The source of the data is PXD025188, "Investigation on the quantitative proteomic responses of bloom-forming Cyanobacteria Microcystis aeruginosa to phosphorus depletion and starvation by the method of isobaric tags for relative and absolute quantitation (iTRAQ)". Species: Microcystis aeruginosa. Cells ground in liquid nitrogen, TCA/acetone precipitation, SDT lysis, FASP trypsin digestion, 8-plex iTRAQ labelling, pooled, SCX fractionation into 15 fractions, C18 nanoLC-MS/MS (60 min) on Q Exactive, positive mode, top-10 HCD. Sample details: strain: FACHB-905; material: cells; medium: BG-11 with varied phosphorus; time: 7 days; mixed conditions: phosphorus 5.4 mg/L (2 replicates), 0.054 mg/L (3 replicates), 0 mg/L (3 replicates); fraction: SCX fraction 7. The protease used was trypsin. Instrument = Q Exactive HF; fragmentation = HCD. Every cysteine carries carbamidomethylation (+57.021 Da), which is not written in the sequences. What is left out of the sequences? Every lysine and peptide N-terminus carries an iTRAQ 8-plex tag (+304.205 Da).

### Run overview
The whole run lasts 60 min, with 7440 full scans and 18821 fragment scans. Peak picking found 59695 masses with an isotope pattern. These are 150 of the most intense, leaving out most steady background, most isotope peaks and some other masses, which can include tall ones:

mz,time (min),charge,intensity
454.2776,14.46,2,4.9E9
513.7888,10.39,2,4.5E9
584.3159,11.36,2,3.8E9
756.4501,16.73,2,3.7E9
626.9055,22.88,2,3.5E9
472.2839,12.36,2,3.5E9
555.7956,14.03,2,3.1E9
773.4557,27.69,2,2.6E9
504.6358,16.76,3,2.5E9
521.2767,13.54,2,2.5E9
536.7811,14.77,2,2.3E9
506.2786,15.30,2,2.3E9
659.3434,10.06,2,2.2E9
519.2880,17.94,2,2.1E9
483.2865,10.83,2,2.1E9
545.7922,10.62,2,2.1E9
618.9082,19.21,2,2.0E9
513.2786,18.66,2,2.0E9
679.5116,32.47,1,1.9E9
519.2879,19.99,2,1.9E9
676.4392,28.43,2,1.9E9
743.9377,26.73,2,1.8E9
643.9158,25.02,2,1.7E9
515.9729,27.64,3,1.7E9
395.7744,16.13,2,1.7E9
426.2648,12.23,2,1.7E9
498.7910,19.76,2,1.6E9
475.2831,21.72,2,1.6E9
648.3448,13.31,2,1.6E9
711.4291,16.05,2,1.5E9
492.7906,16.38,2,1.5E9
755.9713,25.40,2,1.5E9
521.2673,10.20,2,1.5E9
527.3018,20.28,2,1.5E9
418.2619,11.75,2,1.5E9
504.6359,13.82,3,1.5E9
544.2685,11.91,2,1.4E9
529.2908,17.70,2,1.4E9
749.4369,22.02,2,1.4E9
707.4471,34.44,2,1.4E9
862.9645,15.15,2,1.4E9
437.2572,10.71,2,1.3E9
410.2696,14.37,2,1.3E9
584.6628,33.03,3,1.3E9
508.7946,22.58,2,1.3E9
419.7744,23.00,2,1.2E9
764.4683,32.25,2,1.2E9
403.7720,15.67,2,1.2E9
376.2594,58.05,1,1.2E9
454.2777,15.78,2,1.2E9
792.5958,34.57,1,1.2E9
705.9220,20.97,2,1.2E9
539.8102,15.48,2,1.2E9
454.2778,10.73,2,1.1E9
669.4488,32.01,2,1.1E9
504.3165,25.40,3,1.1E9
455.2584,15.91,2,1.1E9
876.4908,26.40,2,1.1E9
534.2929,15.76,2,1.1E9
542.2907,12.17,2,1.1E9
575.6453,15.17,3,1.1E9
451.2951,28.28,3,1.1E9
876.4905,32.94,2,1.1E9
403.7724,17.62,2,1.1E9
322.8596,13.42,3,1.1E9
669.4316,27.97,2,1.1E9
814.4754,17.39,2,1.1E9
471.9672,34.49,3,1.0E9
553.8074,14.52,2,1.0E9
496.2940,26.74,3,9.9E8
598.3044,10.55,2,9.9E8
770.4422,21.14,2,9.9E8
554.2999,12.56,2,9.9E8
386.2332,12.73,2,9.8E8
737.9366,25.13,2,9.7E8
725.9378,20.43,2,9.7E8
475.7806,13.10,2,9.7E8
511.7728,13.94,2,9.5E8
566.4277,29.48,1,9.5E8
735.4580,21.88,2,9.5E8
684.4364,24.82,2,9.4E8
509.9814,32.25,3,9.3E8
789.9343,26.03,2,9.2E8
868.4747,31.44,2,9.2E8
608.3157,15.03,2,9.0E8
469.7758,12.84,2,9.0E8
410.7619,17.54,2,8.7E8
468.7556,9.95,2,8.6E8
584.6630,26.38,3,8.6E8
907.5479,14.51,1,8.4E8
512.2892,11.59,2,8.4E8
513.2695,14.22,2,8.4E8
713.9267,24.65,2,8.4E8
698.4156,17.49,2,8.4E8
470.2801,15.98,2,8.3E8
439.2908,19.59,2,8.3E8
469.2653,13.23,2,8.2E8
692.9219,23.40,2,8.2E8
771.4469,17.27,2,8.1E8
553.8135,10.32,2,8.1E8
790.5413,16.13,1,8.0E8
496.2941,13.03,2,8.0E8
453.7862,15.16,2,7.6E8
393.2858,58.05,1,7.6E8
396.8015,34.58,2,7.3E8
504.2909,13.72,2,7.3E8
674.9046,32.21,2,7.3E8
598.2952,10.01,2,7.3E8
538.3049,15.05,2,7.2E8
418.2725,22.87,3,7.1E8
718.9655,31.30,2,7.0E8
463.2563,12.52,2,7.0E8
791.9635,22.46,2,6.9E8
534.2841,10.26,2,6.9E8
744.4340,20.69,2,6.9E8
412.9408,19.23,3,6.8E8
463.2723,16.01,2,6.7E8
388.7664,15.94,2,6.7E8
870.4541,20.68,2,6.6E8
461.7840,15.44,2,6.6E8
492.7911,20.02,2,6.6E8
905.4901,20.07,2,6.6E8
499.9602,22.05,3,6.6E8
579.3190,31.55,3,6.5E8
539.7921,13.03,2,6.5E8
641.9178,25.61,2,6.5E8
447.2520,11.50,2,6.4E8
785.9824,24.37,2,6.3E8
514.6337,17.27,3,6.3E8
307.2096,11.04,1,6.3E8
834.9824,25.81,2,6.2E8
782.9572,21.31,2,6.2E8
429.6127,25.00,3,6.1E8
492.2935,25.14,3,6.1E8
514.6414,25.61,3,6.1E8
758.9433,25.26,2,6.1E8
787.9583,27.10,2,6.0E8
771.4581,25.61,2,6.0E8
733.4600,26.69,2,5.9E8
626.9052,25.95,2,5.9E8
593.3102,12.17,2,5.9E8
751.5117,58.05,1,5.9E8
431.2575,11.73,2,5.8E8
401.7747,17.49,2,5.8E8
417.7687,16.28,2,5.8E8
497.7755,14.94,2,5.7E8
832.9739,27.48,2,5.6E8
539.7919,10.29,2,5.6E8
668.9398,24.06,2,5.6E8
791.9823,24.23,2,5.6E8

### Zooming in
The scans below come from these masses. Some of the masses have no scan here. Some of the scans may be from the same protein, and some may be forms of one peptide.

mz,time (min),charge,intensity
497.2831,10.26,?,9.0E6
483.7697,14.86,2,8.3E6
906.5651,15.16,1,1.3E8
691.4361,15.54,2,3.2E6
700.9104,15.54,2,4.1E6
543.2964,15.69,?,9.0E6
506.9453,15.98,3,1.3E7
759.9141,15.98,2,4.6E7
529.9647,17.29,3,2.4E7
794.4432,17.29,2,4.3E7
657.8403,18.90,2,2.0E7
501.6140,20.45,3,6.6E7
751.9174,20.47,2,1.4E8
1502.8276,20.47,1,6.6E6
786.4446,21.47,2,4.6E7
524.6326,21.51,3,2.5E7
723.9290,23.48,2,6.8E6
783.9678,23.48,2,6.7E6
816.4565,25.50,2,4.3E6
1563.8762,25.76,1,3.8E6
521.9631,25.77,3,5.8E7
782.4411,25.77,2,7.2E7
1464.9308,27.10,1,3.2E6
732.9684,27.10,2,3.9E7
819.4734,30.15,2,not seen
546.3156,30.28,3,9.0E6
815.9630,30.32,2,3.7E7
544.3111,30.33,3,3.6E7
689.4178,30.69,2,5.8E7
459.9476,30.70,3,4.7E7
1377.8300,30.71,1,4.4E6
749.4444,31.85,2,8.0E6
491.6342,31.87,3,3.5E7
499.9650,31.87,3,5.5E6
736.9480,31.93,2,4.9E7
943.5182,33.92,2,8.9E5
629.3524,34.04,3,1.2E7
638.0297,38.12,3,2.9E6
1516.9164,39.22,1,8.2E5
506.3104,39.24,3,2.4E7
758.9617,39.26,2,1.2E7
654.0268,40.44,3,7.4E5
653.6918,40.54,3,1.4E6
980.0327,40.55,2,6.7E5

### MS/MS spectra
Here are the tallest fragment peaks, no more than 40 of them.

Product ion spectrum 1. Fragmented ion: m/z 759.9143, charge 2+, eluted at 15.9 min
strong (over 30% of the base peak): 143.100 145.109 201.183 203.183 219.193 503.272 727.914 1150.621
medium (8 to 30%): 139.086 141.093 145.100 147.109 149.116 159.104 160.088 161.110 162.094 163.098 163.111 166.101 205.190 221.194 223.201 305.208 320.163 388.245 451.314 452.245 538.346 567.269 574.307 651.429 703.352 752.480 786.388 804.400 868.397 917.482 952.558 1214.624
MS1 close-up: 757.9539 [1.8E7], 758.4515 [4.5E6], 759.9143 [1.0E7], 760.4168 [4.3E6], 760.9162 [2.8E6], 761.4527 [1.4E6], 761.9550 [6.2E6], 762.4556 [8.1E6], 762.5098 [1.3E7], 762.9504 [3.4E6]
Peptide: M(ox)DAETISK (fairly confident, 90%)
Protein: Alpha-1,4 glucan phosphorylase (MAE_20180, B0JXL3)
Explained peaks: 305.21 is whole tag, 451.31 is y1+, 452.25 is b1+, 503.27 is b2-CH4SO+, 538.35 is y2+, 567.27 is b2+, 574.31 is b3-CH4SO+, 651.43 is y3+, 703.35 is b4-CH4SO+, 727.91 is parent-CH4SO++, 752.48 is y4+, 804.40 is b5-CH4SO+, 868.40 is b5+, 917.48 is b6-CH4SO+, 952.56 is y6+

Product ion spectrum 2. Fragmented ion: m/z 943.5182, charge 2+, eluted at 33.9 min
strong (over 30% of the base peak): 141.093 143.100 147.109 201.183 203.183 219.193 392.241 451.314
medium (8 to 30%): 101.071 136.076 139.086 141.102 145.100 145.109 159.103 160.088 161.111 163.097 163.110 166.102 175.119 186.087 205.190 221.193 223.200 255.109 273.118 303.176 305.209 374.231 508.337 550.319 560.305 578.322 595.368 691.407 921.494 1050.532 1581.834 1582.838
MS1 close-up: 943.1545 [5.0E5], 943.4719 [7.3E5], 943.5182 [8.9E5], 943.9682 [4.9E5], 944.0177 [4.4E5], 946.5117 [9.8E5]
Peptide: SWLTEELQSGK (fairly confident, 90%)
Protein: Putative methyltransferase (MAE_59960, B0JJW4)
Explained peaks: 101.07 is Q immonium, 255.11 is int QSG-H2O, 273.12 is int QSG, 305.21 is whole tag, 392.24 is b1+, 451.31 is y1+, 508.34 is y2+, 550.32 is a2+, 560.31 is b2-H2O+, 578.32 is b2+, 595.37 is y3+, 691.41 is b3+, 921.49 is b5+, 1050.53 is b6+

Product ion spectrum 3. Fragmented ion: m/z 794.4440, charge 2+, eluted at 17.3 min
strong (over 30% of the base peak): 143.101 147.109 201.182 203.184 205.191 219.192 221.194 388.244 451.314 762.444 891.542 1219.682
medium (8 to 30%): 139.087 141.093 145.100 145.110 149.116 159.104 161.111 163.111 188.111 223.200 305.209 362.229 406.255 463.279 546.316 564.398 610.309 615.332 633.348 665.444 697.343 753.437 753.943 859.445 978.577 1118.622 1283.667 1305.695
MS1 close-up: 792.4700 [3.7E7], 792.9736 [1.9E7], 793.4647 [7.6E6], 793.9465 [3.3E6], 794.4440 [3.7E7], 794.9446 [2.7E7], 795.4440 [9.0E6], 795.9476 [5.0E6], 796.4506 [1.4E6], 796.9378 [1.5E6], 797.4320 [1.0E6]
Peptide: TGM(ox)SPETLK (confident, 99%)
Protein: Alpha-1,4 glucan phosphorylase (MAE_20180, B0JXL3)
Explained peaks: 305.21 is whole tag, 406.26 is b1+, 451.31 is y1+, 463.28 is b2+, 546.32 is b3-CH4SO+, 564.40 is y2+, 610.31 is b3+, 633.35 is b4-CH4SO+, 665.44 is y3+, 697.34 is b4+, 762.44 is parent-CH4SO++, 859.45 is b6-CH4SO+, 891.54 is y5+, 978.58 is y6+, 1118.62 is y8-CH4SO+

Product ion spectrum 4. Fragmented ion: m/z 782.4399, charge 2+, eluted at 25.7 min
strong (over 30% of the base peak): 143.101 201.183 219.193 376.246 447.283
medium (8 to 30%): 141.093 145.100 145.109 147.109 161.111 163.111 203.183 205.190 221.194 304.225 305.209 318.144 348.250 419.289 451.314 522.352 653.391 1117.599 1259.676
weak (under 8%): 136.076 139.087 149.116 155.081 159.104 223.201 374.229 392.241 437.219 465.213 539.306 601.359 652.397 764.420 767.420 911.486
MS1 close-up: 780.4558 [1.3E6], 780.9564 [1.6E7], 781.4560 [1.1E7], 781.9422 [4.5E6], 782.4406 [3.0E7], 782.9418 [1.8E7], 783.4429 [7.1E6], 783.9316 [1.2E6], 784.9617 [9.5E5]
Peptide: AAPGYFMAK (confident, 99%)
Protein: Alpha-1,4 glucan phosphorylase (MAE_20180, B0JXL3)
Explained peaks: 136.08 is Y immonium, 305.21 is whole tag, 318.14 is int PGY, 348.25 is a1+, 376.25 is b1+, 419.29 is a2+, 447.28 is b2+, 451.31 is y1+, 465.21 is int PGYF, 522.35 is y2+, 601.36 is b4+, 653.39 is y3+, 764.42 is b5+, 911.49 is b6+, 1117.60 is y7+

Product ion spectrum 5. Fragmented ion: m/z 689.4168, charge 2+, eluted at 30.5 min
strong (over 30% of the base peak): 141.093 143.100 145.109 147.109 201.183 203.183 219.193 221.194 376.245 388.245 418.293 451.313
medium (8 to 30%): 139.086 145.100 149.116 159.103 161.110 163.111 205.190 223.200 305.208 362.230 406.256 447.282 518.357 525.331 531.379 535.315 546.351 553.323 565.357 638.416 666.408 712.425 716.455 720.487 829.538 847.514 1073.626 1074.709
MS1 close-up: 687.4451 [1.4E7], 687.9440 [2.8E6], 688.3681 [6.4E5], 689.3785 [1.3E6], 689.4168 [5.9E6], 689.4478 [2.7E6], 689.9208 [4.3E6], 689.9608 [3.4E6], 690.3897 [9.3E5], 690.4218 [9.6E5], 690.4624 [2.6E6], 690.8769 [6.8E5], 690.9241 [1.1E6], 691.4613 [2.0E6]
Peptide: TFIFGGK (confident, 98%)
Protein: Alpha-1,4 glucan phosphorylase (MAE_20180, B0JXL3)
Explained peaks: 305.21 is whole tag, 406.26 is b1+, 451.31 is y1+, 525.33 is a2+, 535.32 is b2-H2O+, 553.32 is b2+, 565.36 is y3+, 638.42 is a3+, 666.41 is b3+, 712.43 is y4+

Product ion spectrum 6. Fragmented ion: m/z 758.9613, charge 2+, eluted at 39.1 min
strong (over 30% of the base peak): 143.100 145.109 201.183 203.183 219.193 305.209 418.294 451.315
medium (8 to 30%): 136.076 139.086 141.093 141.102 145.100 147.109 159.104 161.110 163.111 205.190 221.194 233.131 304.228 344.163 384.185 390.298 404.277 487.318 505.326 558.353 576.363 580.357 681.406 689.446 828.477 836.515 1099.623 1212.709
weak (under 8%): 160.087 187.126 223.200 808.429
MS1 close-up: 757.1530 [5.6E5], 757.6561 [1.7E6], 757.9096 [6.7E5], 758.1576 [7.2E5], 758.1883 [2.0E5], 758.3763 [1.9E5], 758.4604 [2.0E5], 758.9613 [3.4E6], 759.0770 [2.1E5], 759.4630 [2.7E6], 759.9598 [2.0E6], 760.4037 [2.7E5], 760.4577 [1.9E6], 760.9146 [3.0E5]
Peptide: LSALFTEK (confident, 99%)
Protein: Alpha-1,4 glucan phosphorylase (MAE_20180, B0JXL3)
Explained peaks: 305.21 is whole tag, 390.30 is a1+, 418.29 is b1+, 451.32 is y1+, 487.32 is b2-H2O+, 505.33 is b2+, 558.35 is b3-H2O+, 576.36 is b3+, 580.36 is y2+, 681.41 is y3+, 689.45 is b4+, 828.48 is y4+, 836.52 is b5+, 1099.62 is y7+

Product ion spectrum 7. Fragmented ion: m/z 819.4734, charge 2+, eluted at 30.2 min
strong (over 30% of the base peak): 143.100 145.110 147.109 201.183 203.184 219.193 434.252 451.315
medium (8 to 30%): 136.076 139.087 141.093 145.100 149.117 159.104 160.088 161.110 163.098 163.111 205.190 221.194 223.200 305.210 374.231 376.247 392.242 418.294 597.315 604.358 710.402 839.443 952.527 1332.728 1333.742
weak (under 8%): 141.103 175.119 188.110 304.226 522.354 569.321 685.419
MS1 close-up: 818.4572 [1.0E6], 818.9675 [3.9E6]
Peptide: EYLEIYAK as its M+1 isotope (confident, 99%)
Protein: 3-oxoacyl-[acyl-carrier-protein] reductase like (MAE_56540, B0JHR4)
Explained peaks: 136.08 is Y immonium, 305.21 is whole tag, 434.25 is b1+, 451.32 is y1+, 522.35 is y2+, 569.32 is a2+, 597.32 is b2+, 685.42 is y3+, 710.40 is b3+, 839.44 is b4+, 952.53 is b5+

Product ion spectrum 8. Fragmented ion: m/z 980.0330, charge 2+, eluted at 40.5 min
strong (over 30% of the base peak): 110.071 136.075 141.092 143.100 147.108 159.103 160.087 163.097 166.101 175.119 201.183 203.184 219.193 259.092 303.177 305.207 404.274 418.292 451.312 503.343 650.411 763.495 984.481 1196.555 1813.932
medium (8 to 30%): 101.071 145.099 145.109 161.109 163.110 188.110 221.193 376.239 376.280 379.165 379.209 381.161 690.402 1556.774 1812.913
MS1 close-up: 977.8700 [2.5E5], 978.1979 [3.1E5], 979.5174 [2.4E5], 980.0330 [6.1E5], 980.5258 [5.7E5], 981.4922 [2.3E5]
Peptide: VVFLPDYNVTFGQR (confident, 99%)
Protein: a variant or close relative of Alpha-1,4 glucan phosphorylase (MAE_20180, B0JXL3)
Explained peaks: 101.07 is Q immonium, 136.08 is Y immonium, 175.12 is y1+, 303.18 is y2+, 305.21 is whole tag, 376.28 is a1+, 404.27 is b1+, 503.34 is b2+, 650.41 is b3+, 763.50 is b4+, 984.48 is y8+, 1196.56 is y10+

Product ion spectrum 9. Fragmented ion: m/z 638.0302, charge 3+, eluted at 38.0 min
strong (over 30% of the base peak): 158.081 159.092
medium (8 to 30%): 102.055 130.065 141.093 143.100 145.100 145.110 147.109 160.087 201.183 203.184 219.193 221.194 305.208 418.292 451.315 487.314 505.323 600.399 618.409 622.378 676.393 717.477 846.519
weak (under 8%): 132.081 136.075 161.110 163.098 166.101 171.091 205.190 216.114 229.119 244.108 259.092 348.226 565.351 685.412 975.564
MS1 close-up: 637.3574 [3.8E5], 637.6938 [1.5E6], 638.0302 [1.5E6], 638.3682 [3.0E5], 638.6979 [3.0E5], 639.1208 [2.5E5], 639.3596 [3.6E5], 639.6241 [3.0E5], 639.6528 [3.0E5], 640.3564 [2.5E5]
Peptide: LSIVEEAGWGNK as its M+1 isotope (confident, 99%)
Protein: Alpha-1,4 glucan phosphorylase (MAE_20180, B0JXL3)
Explained peaks: 102.06 is E immonium, 159.09 is W immonium, 305.21 is whole tag, 418.29 is b1+, 451.32 is y1+, 487.31 is b2-H2O+, 505.32 is b2+, 565.35 is y2+, 600.40 is b3-H2O+, 618.41 is b3+, 622.38 is y3+, 717.48 is b4+, 846.52 is b5+, 975.56 is b6+

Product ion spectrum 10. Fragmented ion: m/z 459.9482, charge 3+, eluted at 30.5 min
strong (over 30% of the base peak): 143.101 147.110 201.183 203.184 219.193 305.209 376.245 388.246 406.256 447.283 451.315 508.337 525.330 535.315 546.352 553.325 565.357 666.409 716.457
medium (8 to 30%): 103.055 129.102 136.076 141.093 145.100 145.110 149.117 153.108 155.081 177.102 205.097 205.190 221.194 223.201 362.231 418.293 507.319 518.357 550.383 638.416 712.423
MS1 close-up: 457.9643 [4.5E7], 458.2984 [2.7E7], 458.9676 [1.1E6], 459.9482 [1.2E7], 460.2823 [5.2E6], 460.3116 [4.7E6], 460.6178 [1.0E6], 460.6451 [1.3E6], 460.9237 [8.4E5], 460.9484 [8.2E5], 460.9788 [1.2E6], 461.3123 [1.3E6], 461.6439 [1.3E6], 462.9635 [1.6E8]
The same neutral mass as scan 5, at another charge and at about the same time. Shared peaks include that scan's b1+, b2+, b3+, y1+, y3+ and y4+.
Peptide: TFIFGGK (confident, 99%)
Protein: Alpha-1,4 glucan phosphorylase (MAE_20180, B0JXL3)
Explained peaks: 305.21 is whole tag, 406.26 is b1+, 451.32 is y1+, 508.34 is y2+, 525.33 is a2+, 535.32 is b2-H2O+, 553.33 is b2+, 565.36 is y3+, 638.42 is a3+, 666.41 is b3+, 712.42 is y4+

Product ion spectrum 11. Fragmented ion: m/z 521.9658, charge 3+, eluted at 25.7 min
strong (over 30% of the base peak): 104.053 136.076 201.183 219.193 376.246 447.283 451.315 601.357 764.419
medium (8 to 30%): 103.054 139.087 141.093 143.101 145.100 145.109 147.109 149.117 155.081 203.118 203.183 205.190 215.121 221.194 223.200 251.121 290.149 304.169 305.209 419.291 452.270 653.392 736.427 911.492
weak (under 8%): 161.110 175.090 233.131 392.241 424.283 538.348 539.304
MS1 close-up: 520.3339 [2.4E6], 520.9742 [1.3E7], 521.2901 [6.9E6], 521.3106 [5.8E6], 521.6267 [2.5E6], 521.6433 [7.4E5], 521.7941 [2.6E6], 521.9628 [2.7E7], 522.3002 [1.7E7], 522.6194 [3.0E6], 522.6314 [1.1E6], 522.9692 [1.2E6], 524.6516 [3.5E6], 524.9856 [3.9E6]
The same neutral mass as scan 4, in a different charge state and at about the same time. Recurring here: that scan's b1+, b2+, b4+, b5+, b6+, y1+ and y3+.
Peptide: AAPGYFMAK (confident, 99%)
Protein: Alpha-1,4 glucan phosphorylase (MAE_20180, B0JXL3)
Explained peaks: 104.05 is M immonium, 136.08 is Y immonium, 155.08 is int PG, 305.21 is whole tag, 376.25 is b1+, 419.29 is a2+, 447.28 is b2+, 451.32 is y1+, 601.36 is b4+, 653.39 is y3+, 736.43 is a5+, 764.42 is b5+, 911.49 is b6+

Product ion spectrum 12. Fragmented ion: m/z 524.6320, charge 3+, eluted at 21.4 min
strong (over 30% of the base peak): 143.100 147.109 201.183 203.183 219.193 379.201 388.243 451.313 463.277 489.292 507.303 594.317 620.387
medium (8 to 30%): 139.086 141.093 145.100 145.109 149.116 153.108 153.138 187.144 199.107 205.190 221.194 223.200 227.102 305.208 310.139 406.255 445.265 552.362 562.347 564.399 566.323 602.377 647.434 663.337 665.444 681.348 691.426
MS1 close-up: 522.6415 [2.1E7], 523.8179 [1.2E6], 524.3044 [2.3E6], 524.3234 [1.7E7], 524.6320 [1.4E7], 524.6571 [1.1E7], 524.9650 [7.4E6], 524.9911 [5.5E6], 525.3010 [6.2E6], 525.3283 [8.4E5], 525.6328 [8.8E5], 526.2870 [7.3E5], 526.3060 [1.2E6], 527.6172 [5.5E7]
Against scan 3, this peptide measures about 16.00 Da lighter. The peaks in common include scan 3's b1+, b2+, y1+, y2+ and y3+. Moved by the same mass: that scan's b3+ to 594.32, b4+ to 681.35.
Peptide: TGMSPETLK (confident, 99%)
Protein: Alpha-1,4 glucan phosphorylase (MAE_20180, B0JXL3)
Explained peaks: 305.21 is whole tag, 406.26 is b1+, 445.27 is b2-H2O+, 451.31 is y1+, 463.28 is b2+, 564.40 is y2+, 566.32 is a3+, 594.32 is b3+, 647.43 is y3-H2O+, 663.34 is b4-H2O+, 665.44 is y3+, 681.35 is b4+

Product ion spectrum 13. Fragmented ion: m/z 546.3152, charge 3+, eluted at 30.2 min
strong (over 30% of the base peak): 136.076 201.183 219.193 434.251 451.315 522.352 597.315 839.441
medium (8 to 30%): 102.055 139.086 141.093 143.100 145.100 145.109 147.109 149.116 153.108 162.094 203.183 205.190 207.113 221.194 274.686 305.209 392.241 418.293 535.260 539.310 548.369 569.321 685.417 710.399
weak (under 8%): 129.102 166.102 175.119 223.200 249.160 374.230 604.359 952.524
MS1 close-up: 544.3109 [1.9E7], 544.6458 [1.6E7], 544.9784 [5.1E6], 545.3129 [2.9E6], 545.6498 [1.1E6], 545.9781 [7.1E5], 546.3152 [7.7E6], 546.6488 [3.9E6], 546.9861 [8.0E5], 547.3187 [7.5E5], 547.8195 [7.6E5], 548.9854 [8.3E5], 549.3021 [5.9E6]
Peptide: EYLEIYAK (confident, 98%)
Protein: 3-oxoacyl-[acyl-carrier-protein] reductase like (MAE_56540, B0JHR4)
Explained peaks: 102.06 is E immonium, 136.08 is Y immonium, 305.21 is whole tag, 434.25 is b1+, 451.32 is y1+, 522.35 is y2+, 569.32 is a2+, 597.32 is b2+, 685.42 is y3+, 710.40 is b3+, 839.44 is b4+, 952.52 is b5+

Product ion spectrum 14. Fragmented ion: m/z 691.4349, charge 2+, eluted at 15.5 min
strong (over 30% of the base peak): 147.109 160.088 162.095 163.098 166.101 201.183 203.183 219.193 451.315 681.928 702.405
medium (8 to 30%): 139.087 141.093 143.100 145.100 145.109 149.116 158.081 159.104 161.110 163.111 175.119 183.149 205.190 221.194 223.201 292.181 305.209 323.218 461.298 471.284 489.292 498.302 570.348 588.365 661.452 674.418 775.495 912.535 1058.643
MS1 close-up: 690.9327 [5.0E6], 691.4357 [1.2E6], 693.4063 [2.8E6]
Peptide: TTVNPIK as its M+1 isotope (fairly confident, 95%)
Protein: Phosphoglucomutase/phosphomannomutase (MAE_44300, B0JTE9)
Explained peaks: 451.32 is y1+, 489.29 is b2-H2O+, 588.37 is b3-H2O+, 661.45 is y3+, 681.93 is parent-H2O++, 702.41 is b4-H2O+, 775.50 is y4+, 912.54 is b6-H2O+

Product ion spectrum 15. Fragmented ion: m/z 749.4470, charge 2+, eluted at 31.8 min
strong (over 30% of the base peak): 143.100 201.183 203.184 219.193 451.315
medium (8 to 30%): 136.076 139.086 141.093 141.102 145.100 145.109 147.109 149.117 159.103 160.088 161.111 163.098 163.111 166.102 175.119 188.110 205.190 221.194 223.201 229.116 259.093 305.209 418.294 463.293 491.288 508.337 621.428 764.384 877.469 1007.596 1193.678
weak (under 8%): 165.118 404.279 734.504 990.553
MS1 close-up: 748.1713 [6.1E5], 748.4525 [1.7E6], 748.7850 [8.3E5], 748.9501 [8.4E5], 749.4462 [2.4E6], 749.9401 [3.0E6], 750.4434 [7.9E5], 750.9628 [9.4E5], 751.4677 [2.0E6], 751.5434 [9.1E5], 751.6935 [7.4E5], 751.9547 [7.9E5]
Peptide: WSADLLGK (confident, 99%)
Protein: Alpha-1,4 glucan phosphorylase (MAE_20180, B0JXL3)
Explained peaks: 305.21 is whole tag, 451.32 is y1+, 463.29 is a1+, 491.29 is b1+, 508.34 is y2+, 621.43 is y3+, 734.50 is y4+, 764.38 is b4+, 877.47 is b5+, 990.55 is b6+, 1007.60 is y7+

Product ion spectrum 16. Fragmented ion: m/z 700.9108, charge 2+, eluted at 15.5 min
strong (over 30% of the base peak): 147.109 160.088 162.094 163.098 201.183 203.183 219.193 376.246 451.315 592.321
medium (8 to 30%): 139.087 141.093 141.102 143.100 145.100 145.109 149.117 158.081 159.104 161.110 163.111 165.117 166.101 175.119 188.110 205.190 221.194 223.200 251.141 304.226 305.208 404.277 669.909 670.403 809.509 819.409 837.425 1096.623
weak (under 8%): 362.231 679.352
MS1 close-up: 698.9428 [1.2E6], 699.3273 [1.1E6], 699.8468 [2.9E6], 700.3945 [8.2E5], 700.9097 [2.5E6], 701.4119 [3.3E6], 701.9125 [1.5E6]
Peptide: ATDSASIK (confident, 98%)
Protein: Chaperon-like protein for quinone binding in photosystem II (MAE_06730, B0JPI4)
Explained peaks: 305.21 is whole tag, 376.25 is b1+, 451.32 is y1+, 592.32 is b3+, 679.35 is b4+, 809.51 is y5+, 819.41 is b6-H2O+, 837.43 is b6+

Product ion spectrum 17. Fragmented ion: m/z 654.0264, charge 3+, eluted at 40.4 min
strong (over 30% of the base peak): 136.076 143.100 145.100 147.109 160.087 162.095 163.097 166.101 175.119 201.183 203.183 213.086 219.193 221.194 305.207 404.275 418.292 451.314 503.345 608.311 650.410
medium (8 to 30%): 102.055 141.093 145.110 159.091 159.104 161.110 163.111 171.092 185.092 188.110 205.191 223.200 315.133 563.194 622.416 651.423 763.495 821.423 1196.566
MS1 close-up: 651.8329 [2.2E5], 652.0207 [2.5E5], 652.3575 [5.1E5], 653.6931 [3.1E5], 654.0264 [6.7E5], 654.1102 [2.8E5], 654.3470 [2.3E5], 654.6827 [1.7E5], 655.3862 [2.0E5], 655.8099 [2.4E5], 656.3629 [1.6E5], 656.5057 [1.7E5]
Peptide: VVFLPDYNVTFGQR as its M+1 isotope (confident, 99%)
Protein: a variant or close relative of Alpha-1,4 glucan phosphorylase (MAE_20180, B0JXL3)
Explained peaks: 136.08 is Y immonium, 175.12 is y1+, 404.28 is b1+, 503.35 is b2+, 608.31 is y5+, 622.42 is a3+, 650.41 is b3+, 763.50 is b4+, 821.42 is y7+, 1196.57 is y10+

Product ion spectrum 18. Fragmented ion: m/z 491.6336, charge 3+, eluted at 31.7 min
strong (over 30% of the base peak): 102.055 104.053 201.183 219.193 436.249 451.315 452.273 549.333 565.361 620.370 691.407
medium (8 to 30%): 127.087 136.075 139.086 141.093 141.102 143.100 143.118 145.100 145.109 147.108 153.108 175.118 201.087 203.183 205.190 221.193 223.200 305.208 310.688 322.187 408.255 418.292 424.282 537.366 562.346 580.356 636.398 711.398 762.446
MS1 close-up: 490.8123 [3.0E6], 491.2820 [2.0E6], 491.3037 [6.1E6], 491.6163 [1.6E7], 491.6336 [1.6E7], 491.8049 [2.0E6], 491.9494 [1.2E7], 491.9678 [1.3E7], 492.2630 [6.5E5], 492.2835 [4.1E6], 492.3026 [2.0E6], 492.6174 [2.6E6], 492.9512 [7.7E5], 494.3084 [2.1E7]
Peptide: FIAESGLK (fairly confident, 95%)
Protein: Chaperon-like protein for quinone binding in photosystem II (MAE_06730, B0JPI4)
Explained peaks: 102.06 is E immonium, 424.28 is a1+, 451.32 is y1+, 452.27 is b1+, 537.37 is a2+, 565.36 is b2+, 636.40 is b3+

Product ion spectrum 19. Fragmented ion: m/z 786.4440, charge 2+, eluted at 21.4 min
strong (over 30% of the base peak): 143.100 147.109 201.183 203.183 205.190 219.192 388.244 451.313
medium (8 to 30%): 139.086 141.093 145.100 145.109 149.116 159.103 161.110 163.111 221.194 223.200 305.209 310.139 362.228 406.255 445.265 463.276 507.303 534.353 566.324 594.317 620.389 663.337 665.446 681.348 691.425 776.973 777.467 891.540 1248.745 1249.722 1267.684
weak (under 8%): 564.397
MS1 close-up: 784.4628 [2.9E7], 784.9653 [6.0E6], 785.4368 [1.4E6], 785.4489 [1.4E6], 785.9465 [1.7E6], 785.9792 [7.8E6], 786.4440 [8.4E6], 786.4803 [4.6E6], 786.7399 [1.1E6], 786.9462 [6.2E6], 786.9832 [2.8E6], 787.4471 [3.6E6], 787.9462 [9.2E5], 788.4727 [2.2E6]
The same neutral mass as scan 12, at another charge and at about the same time. Shared peaks include that scan's b1+, b2+, b3+, b4+, y1+, y2+ and y3+.
Peptide: TGMSPETLK (confident, 99%)
Protein: Alpha-1,4 glucan phosphorylase (MAE_20180, B0JXL3)
Explained peaks: 305.21 is whole tag, 406.26 is b1+, 445.27 is b2-H2O+, 451.31 is y1+, 463.28 is b2+, 564.40 is y2+, 566.32 is a3+, 594.32 is b3+, 663.34 is b4-H2O+, 665.45 is y3+, 681.35 is b4+, 777.47 is y4-NH3+, 891.54 is y5+

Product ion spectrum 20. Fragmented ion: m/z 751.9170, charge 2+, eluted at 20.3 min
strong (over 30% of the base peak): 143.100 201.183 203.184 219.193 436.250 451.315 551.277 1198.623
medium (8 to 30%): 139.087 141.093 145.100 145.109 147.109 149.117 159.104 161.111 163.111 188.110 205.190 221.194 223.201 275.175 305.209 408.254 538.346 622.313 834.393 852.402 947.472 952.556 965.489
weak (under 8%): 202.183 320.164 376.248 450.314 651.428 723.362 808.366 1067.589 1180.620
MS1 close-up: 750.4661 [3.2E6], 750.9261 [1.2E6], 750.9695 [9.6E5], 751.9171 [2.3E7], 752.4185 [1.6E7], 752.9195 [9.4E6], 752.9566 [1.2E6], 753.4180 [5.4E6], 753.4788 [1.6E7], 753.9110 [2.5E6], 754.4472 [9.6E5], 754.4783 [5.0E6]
Compared with scan 1, this peptide measures about 15.99 Da lighter. The peaks in common include that scan's y1+, y2+, y3+ and y6+. Moved by the same mass: that scan's b1+ to 436.25, b2+ to 551.28, b5+ to 852.40.
Peptide: MDAETISK (confident, 99%)
Protein: Alpha-1,4 glucan phosphorylase (MAE_20180, B0JXL3)
Explained peaks: 305.21 is whole tag, 408.25 is a1+, 436.25 is b1+, 451.32 is y1+, 538.35 is y2+, 551.28 is b2+, 622.31 is b3+, 651.43 is y3+, 834.39 is b5-H2O+, 852.40 is b5+, 947.47 is b6-H2O+, 952.56 is y6+, 965.49 is b6+, 1067.59 is y7+

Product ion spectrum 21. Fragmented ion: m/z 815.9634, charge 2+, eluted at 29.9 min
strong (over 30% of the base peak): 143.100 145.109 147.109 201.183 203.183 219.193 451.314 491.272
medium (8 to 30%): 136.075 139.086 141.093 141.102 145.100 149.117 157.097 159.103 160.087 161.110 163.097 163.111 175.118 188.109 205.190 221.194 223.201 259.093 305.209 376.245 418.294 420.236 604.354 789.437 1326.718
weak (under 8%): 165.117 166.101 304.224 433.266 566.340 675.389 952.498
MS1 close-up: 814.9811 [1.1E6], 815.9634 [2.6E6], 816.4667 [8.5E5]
Peptide: ADLANYIDK (confident, 99%)
Protein: a variant or close relative of Alpha-1,4 glucan phosphorylase (MAE_20180, B0JXL3)
Explained peaks: 136.08 is Y immonium, 305.21 is whole tag, 376.25 is b1+, 451.31 is y1+, 491.27 is b2+, 566.34 is y2+, 604.35 is b3+, 675.39 is b4+, 789.44 is b5+, 952.50 is b6+

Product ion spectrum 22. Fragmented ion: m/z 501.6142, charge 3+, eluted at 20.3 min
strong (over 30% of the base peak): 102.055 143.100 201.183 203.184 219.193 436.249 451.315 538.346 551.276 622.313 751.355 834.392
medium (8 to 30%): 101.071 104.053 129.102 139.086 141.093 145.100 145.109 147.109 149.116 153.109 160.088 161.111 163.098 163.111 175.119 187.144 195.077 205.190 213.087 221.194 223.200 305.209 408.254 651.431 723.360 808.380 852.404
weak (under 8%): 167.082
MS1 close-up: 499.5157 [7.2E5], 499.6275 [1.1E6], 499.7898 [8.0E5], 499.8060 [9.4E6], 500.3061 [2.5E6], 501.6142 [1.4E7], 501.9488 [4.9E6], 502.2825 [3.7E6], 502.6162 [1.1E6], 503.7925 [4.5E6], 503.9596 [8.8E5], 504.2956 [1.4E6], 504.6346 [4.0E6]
Same neutral mass as scan 20, at another charge and at about the same time. Shared peaks include scan 20's b1+, b2+, b3+, b5+, y1+, y2+ and y3+.
Peptide: MDAETISK (confident, 99%)
Protein: Alpha-1,4 glucan phosphorylase (MAE_20180, B0JXL3)
Explained peaks: 102.06 is E immonium, 104.05 is M immonium, 305.21 is whole tag, 408.25 is a1+, 436.25 is b1+, 451.32 is y1+, 538.35 is y2+, 551.28 is b2+, 622.31 is b3+, 651.43 is y3+, 723.36 is a4+, 751.36 is b4+, 834.39 is b5-H2O+, 852.40 is b5+

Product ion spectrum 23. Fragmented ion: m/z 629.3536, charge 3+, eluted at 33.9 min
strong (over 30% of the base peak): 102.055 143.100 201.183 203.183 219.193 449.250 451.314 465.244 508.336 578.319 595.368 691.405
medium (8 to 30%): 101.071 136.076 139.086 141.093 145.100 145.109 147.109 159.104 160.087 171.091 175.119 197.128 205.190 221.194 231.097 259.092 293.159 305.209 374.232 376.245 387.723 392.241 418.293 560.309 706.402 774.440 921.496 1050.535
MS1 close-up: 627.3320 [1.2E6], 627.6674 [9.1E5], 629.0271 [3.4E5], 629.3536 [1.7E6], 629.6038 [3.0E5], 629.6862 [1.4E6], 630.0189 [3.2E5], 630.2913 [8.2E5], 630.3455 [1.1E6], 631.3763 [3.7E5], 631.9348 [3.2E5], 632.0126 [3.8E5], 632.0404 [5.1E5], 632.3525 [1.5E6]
Same neutral mass as scan 2, in a different charge state and at about the same time. Recurring here: scan 2's b1+, b2+, b3+, b5+, b6+, y1+, y2+ and y3+.
Peptide: SWLTEELQSGK (confident, 99%)
Protein: Putative methyltransferase (MAE_59960, B0JJW4)
Explained peaks: 101.07 is Q immonium, 102.06 is E immonium, 305.21 is whole tag, 392.24 is b1+, 451.31 is y1+, 508.34 is y2+, 560.31 is b2-H2O+, 578.32 is b2+, 595.37 is y3+, 691.41 is b3+, 706.40 is y4-NH3+, 774.44 is b4-H2O+, 921.50 is b5+, 1050.54 is b6+

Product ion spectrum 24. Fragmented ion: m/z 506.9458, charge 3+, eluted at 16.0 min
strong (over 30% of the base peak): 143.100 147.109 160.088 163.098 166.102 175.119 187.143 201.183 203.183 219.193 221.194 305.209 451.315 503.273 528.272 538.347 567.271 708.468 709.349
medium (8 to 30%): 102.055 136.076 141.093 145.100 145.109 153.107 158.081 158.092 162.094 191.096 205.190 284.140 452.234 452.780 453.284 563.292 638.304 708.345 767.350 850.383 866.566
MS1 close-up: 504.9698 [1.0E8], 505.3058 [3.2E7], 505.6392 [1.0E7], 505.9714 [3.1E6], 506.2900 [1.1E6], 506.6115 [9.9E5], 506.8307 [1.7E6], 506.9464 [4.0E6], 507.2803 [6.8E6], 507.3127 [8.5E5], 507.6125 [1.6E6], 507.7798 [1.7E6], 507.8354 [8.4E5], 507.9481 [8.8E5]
Same neutral mass as scan 1, at another charge and at about the same time. Recurring here: that scan's b2+, y1+ and y2+.
Peptide: M(ox)DAETISK (confident, 99%)
Protein: Alpha-1,4 glucan phosphorylase (MAE_20180, B0JXL3)
Explained peaks: 102.06 is E immonium, 305.21 is whole tag, 451.32 is y1+, 503.27 is b2-CH4SO+, 538.35 is y2+, 567.27 is b2+, 638.30 is b3+, 767.35 is b4+, 850.38 is b5-H2O+

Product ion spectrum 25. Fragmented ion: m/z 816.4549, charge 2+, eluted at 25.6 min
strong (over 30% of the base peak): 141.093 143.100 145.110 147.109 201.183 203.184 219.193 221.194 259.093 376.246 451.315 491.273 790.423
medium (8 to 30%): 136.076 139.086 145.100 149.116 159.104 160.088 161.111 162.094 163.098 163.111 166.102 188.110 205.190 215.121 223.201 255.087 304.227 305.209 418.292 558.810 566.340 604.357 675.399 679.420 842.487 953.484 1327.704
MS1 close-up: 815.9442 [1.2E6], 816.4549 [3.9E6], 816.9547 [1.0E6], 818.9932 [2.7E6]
Compared with scan 21, the neutral mass is about 0.98 Da heavier. The peaks in common include scan 21's b1+, b2+, b3+, b4+, y1+ and y2+. Shifted by that mass: scan 21's b5+ to 790.42, b6+ to 953.48.
Peptide: ADLAN(deam)YIDK (confident, 99%)
Protein: a variant or close relative of Alpha-1,4 glucan phosphorylase (MAE_20180, B0JXL3)
Explained peaks: 136.08 is Y immonium, 305.21 is whole tag, 376.25 is b1+, 451.32 is y1+, 491.27 is b2+, 566.34 is y2+, 604.36 is b3+, 675.40 is b4+, 679.42 is y3+, 790.42 is b5+, 842.49 is y4+, 953.48 is b6+

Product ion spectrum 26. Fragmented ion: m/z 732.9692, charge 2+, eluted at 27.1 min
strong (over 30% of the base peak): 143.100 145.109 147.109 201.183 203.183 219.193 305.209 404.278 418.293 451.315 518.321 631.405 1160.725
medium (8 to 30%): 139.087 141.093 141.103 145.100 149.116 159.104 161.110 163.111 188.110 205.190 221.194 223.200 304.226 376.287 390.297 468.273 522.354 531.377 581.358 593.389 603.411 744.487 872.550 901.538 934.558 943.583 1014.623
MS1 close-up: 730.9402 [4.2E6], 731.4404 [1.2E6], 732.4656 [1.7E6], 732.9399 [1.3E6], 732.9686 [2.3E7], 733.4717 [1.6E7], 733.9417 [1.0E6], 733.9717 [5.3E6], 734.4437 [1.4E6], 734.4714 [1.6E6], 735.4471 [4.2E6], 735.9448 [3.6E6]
Peptide: VNLIQAAK (confident, 99%)
Protein: Chaperon-like protein for quinone binding in photosystem II (MAE_06730, B0JPI4)
Explained peaks: 305.21 is whole tag, 376.29 is a1+, 404.28 is b1+, 451.32 is y1+, 518.32 is b2+, 522.35 is y2+, 593.39 is y3+, 603.41 is a3+, 631.41 is b3+, 744.49 is b4+, 872.55 is b5+, 943.58 is b6+, 1014.62 is b7+

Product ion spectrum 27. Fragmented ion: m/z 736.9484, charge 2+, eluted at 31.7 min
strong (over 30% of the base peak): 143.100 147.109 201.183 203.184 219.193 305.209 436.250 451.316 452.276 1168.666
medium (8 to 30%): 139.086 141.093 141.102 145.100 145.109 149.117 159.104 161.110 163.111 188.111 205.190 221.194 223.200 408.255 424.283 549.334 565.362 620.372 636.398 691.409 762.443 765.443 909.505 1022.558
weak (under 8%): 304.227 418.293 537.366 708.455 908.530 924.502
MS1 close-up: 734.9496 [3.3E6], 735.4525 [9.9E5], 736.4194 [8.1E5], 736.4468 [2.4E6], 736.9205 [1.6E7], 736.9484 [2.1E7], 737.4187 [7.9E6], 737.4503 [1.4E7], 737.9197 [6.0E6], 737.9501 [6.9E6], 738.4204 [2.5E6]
The same neutral mass as scan 18, in a different charge state and at about the same time. The peaks in common include that scan's b1+, b2+, b3+ and y1+.
Peptide: FIAESGLK (confident, 99%)
Protein: Chaperon-like protein for quinone binding in photosystem II (MAE_06730, B0JPI4)
Explained peaks: 305.21 is whole tag, 424.28 is a1+, 451.32 is y1+, 452.28 is b1+, 537.37 is a2+, 565.36 is b2+, 636.40 is b3+, 708.46 is y4+, 765.44 is b4+, 908.53 is y6+, 909.51 is b6+

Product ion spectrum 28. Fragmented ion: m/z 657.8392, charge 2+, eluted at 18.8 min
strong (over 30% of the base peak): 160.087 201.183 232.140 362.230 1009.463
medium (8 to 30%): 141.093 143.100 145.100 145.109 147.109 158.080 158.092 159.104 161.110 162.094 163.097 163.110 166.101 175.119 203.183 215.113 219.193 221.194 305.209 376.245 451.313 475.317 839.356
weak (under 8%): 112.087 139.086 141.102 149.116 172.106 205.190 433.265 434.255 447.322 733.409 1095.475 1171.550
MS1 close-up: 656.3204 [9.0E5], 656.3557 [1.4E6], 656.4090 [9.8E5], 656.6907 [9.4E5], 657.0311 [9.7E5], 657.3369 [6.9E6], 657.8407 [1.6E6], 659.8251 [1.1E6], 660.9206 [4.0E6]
Peptide: GISGNSFDGR as its M+1 isotope (confident, 99%)
Protein: Large ribosomal subunit protein uL5 (rplE, B0JHZ1)
Explained peaks: 112.09 is R-NH3 immonium, 158.09 is y1-NH3+, 175.12 is y1+, 215.11 is y2-NH3+, 232.14 is y2+, 305.21 is whole tag, 362.23 is b1+, 447.32 is a2+, 475.32 is b2+, 733.41 is b5+, 839.36 is y8+

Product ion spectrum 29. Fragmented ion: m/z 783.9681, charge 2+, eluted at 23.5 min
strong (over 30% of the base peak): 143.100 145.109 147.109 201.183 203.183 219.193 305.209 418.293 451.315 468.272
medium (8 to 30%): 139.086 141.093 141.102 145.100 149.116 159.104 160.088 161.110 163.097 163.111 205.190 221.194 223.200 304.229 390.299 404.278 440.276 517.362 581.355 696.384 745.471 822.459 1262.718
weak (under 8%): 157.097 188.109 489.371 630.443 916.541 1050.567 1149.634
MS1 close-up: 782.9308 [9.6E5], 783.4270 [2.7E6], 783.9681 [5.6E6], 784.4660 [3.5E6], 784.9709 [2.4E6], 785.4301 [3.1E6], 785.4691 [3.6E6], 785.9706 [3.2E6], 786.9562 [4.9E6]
Peptide: IVLDGNAEK (fairly confident, 90%)
Protein: Phosphodiester glycosidase domain-containing protein (MAE_54360, B0JGJ2)
Explained peaks: 305.21 is whole tag, 390.30 is a1+, 418.29 is b1+, 451.32 is y1+, 489.37 is a2+, 517.36 is b2+, 630.44 is b3+, 745.47 is b4+, 822.46 is y5+, 916.54 is b6+, 1050.57 is y7+, 1149.63 is y8+

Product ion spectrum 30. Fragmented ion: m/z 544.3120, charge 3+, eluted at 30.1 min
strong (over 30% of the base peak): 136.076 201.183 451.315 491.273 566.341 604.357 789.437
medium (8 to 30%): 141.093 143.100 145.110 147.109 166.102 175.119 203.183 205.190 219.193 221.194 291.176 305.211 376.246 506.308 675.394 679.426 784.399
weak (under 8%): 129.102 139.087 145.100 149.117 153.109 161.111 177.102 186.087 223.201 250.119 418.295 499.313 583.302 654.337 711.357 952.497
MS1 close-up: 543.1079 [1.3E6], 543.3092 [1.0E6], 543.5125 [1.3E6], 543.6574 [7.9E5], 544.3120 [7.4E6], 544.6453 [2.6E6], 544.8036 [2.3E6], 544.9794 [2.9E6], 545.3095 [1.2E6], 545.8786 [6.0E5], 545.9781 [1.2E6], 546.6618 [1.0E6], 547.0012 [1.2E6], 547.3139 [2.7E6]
The same neutral mass as scan 21, in a different charge state and at about the same time. Recurring here: scan 21's b1+, b2+, b3+, b4+, b5+, b6+, y1+ and y2+.
Peptide: ADLANYIDK (confident, 99%)
Protein: a variant or close relative of Alpha-1,4 glucan phosphorylase (MAE_20180, B0JXL3)
Explained peaks: 136.08 is Y immonium, 186.09 is int AN, 305.21 is whole tag, 376.25 is b1+, 451.32 is y1+, 491.27 is b2+, 566.34 is y2+, 604.36 is b3+, 675.39 is b4+, 679.43 is y3+, 789.44 is b5+, 952.50 is b6+

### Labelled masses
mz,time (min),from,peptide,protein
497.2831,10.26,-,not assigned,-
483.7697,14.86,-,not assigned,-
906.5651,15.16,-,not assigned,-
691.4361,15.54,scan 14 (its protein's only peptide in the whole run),TTVNPIK as its M+1 isotope,Phosphoglucomutase/phosphomannomutase (B0JTE9) (rests on one peptide)
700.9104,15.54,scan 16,ATDSASIK,Chaperon-like protein for quinone binding in photosystem II (B0JPI4)
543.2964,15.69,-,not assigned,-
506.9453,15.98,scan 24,M(ox)DAETISK,"Alpha-1,4 glucan phosphorylase (B0JXL3)"
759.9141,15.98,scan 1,M(ox)DAETISK,"Alpha-1,4 glucan phosphorylase (B0JXL3)"
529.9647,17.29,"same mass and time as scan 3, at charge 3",TGM(ox)SPETLK,"Alpha-1,4 glucan phosphorylase (B0JXL3)"
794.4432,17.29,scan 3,TGM(ox)SPETLK,"Alpha-1,4 glucan phosphorylase (B0JXL3)"
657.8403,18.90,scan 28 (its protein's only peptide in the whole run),GISGNSFDGR as its M+1 isotope,rplE (rests on one peptide)
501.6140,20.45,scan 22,MDAETISK,"Alpha-1,4 glucan phosphorylase (B0JXL3)"
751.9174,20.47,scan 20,MDAETISK,"Alpha-1,4 glucan phosphorylase (B0JXL3)"
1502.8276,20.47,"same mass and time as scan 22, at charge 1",MDAETISK,"Alpha-1,4 glucan phosphorylase (B0JXL3)"
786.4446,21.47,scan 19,TGMSPETLK,"Alpha-1,4 glucan phosphorylase (B0JXL3)"
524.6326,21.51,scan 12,TGMSPETLK,"Alpha-1,4 glucan phosphorylase (B0JXL3)"
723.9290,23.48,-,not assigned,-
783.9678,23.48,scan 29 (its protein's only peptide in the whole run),IVLDGNAEK,Phosphodiester glycosidase domain-containing protein (B0JGJ2) (rests on one peptide)
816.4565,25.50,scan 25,ADLAN(deam)YIDK,"a variant or close relative of Alpha-1,4 glucan phosphorylase (B0JXL3)"
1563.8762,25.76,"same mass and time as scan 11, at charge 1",AAPGYFMAK,"Alpha-1,4 glucan phosphorylase (B0JXL3)"
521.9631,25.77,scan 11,AAPGYFMAK,"Alpha-1,4 glucan phosphorylase (B0JXL3)"
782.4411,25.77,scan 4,AAPGYFMAK,"Alpha-1,4 glucan phosphorylase (B0JXL3)"
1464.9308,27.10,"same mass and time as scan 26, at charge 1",VNLIQAAK,Chaperon-like protein for quinone binding in photosystem II (B0JPI4)
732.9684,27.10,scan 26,VNLIQAAK,Chaperon-like protein for quinone binding in photosystem II (B0JPI4)
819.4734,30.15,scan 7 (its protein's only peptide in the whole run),EYLEIYAK as its M+1 isotope,3-oxoacyl-[acyl-carrier-protein] reductase like (B0JHR4) (rests on one peptide)
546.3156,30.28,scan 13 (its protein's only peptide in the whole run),EYLEIYAK,3-oxoacyl-[acyl-carrier-protein] reductase like (B0JHR4) (rests on one peptide)
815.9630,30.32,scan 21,ADLANYIDK,"a variant or close relative of Alpha-1,4 glucan phosphorylase (B0JXL3)"
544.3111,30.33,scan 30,ADLANYIDK,"a variant or close relative of Alpha-1,4 glucan phosphorylase (B0JXL3)"
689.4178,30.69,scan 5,TFIFGGK,"Alpha-1,4 glucan phosphorylase (B0JXL3)"
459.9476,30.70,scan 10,TFIFGGK,"Alpha-1,4 glucan phosphorylase (B0JXL3)"
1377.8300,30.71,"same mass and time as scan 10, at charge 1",TFIFGGK,"Alpha-1,4 glucan phosphorylase (B0JXL3)"
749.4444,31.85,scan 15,WSADLLGK,"Alpha-1,4 glucan phosphorylase (B0JXL3)"
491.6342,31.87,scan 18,FIAESGLK,Chaperon-like protein for quinone binding in photosystem II (B0JPI4)
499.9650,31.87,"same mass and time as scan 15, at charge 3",WSADLLGK,"Alpha-1,4 glucan phosphorylase (B0JXL3)"
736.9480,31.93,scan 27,FIAESGLK,Chaperon-like protein for quinone binding in photosystem II (B0JPI4)
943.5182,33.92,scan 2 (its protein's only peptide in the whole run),SWLTEELQSGK,Putative methyltransferase (B0JJW4) (rests on one peptide)
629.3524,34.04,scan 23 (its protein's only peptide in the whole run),SWLTEELQSGK,Putative methyltransferase (B0JJW4) (rests on one peptide)
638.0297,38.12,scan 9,LSIVEEAGWGNK as its M+1 isotope,"Alpha-1,4 glucan phosphorylase (B0JXL3)"
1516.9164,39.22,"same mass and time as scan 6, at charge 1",LSALFTEK,"Alpha-1,4 glucan phosphorylase (B0JXL3)"
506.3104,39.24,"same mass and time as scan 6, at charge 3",LSALFTEK,"Alpha-1,4 glucan phosphorylase (B0JXL3)"
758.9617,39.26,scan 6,LSALFTEK,"Alpha-1,4 glucan phosphorylase (B0JXL3)"
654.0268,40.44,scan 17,VVFLPDYNVTFGQR as its M+1 isotope,"a variant or close relative of Alpha-1,4 glucan phosphorylase (B0JXL3)"
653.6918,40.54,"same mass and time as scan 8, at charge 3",VVFLPDYNVTFGQR,"a variant or close relative of Alpha-1,4 glucan phosphorylase (B0JXL3)"
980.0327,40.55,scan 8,VVFLPDYNVTFGQR,"a variant or close relative of Alpha-1,4 glucan phosphorylase (B0JXL3)"

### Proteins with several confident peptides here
- Scans 1, 3, 4, 5, 6, 8, 9, 10, 11, 12, 15, 17, 19, 20, 21, 22, 24, 25 and 30: 9 peptides of Alpha-1,4 glucan phosphorylase (MAE_20180, B0JXL3) or of its close relatives.
- Scans 16, 18, 26 and 27: 3 peptides of Chaperon-like protein for quinone binding in photosystem II (MAE_06730, B0JPI4). These scans cover residues 76-83, 91-98 and 131-138 of its 325 residues.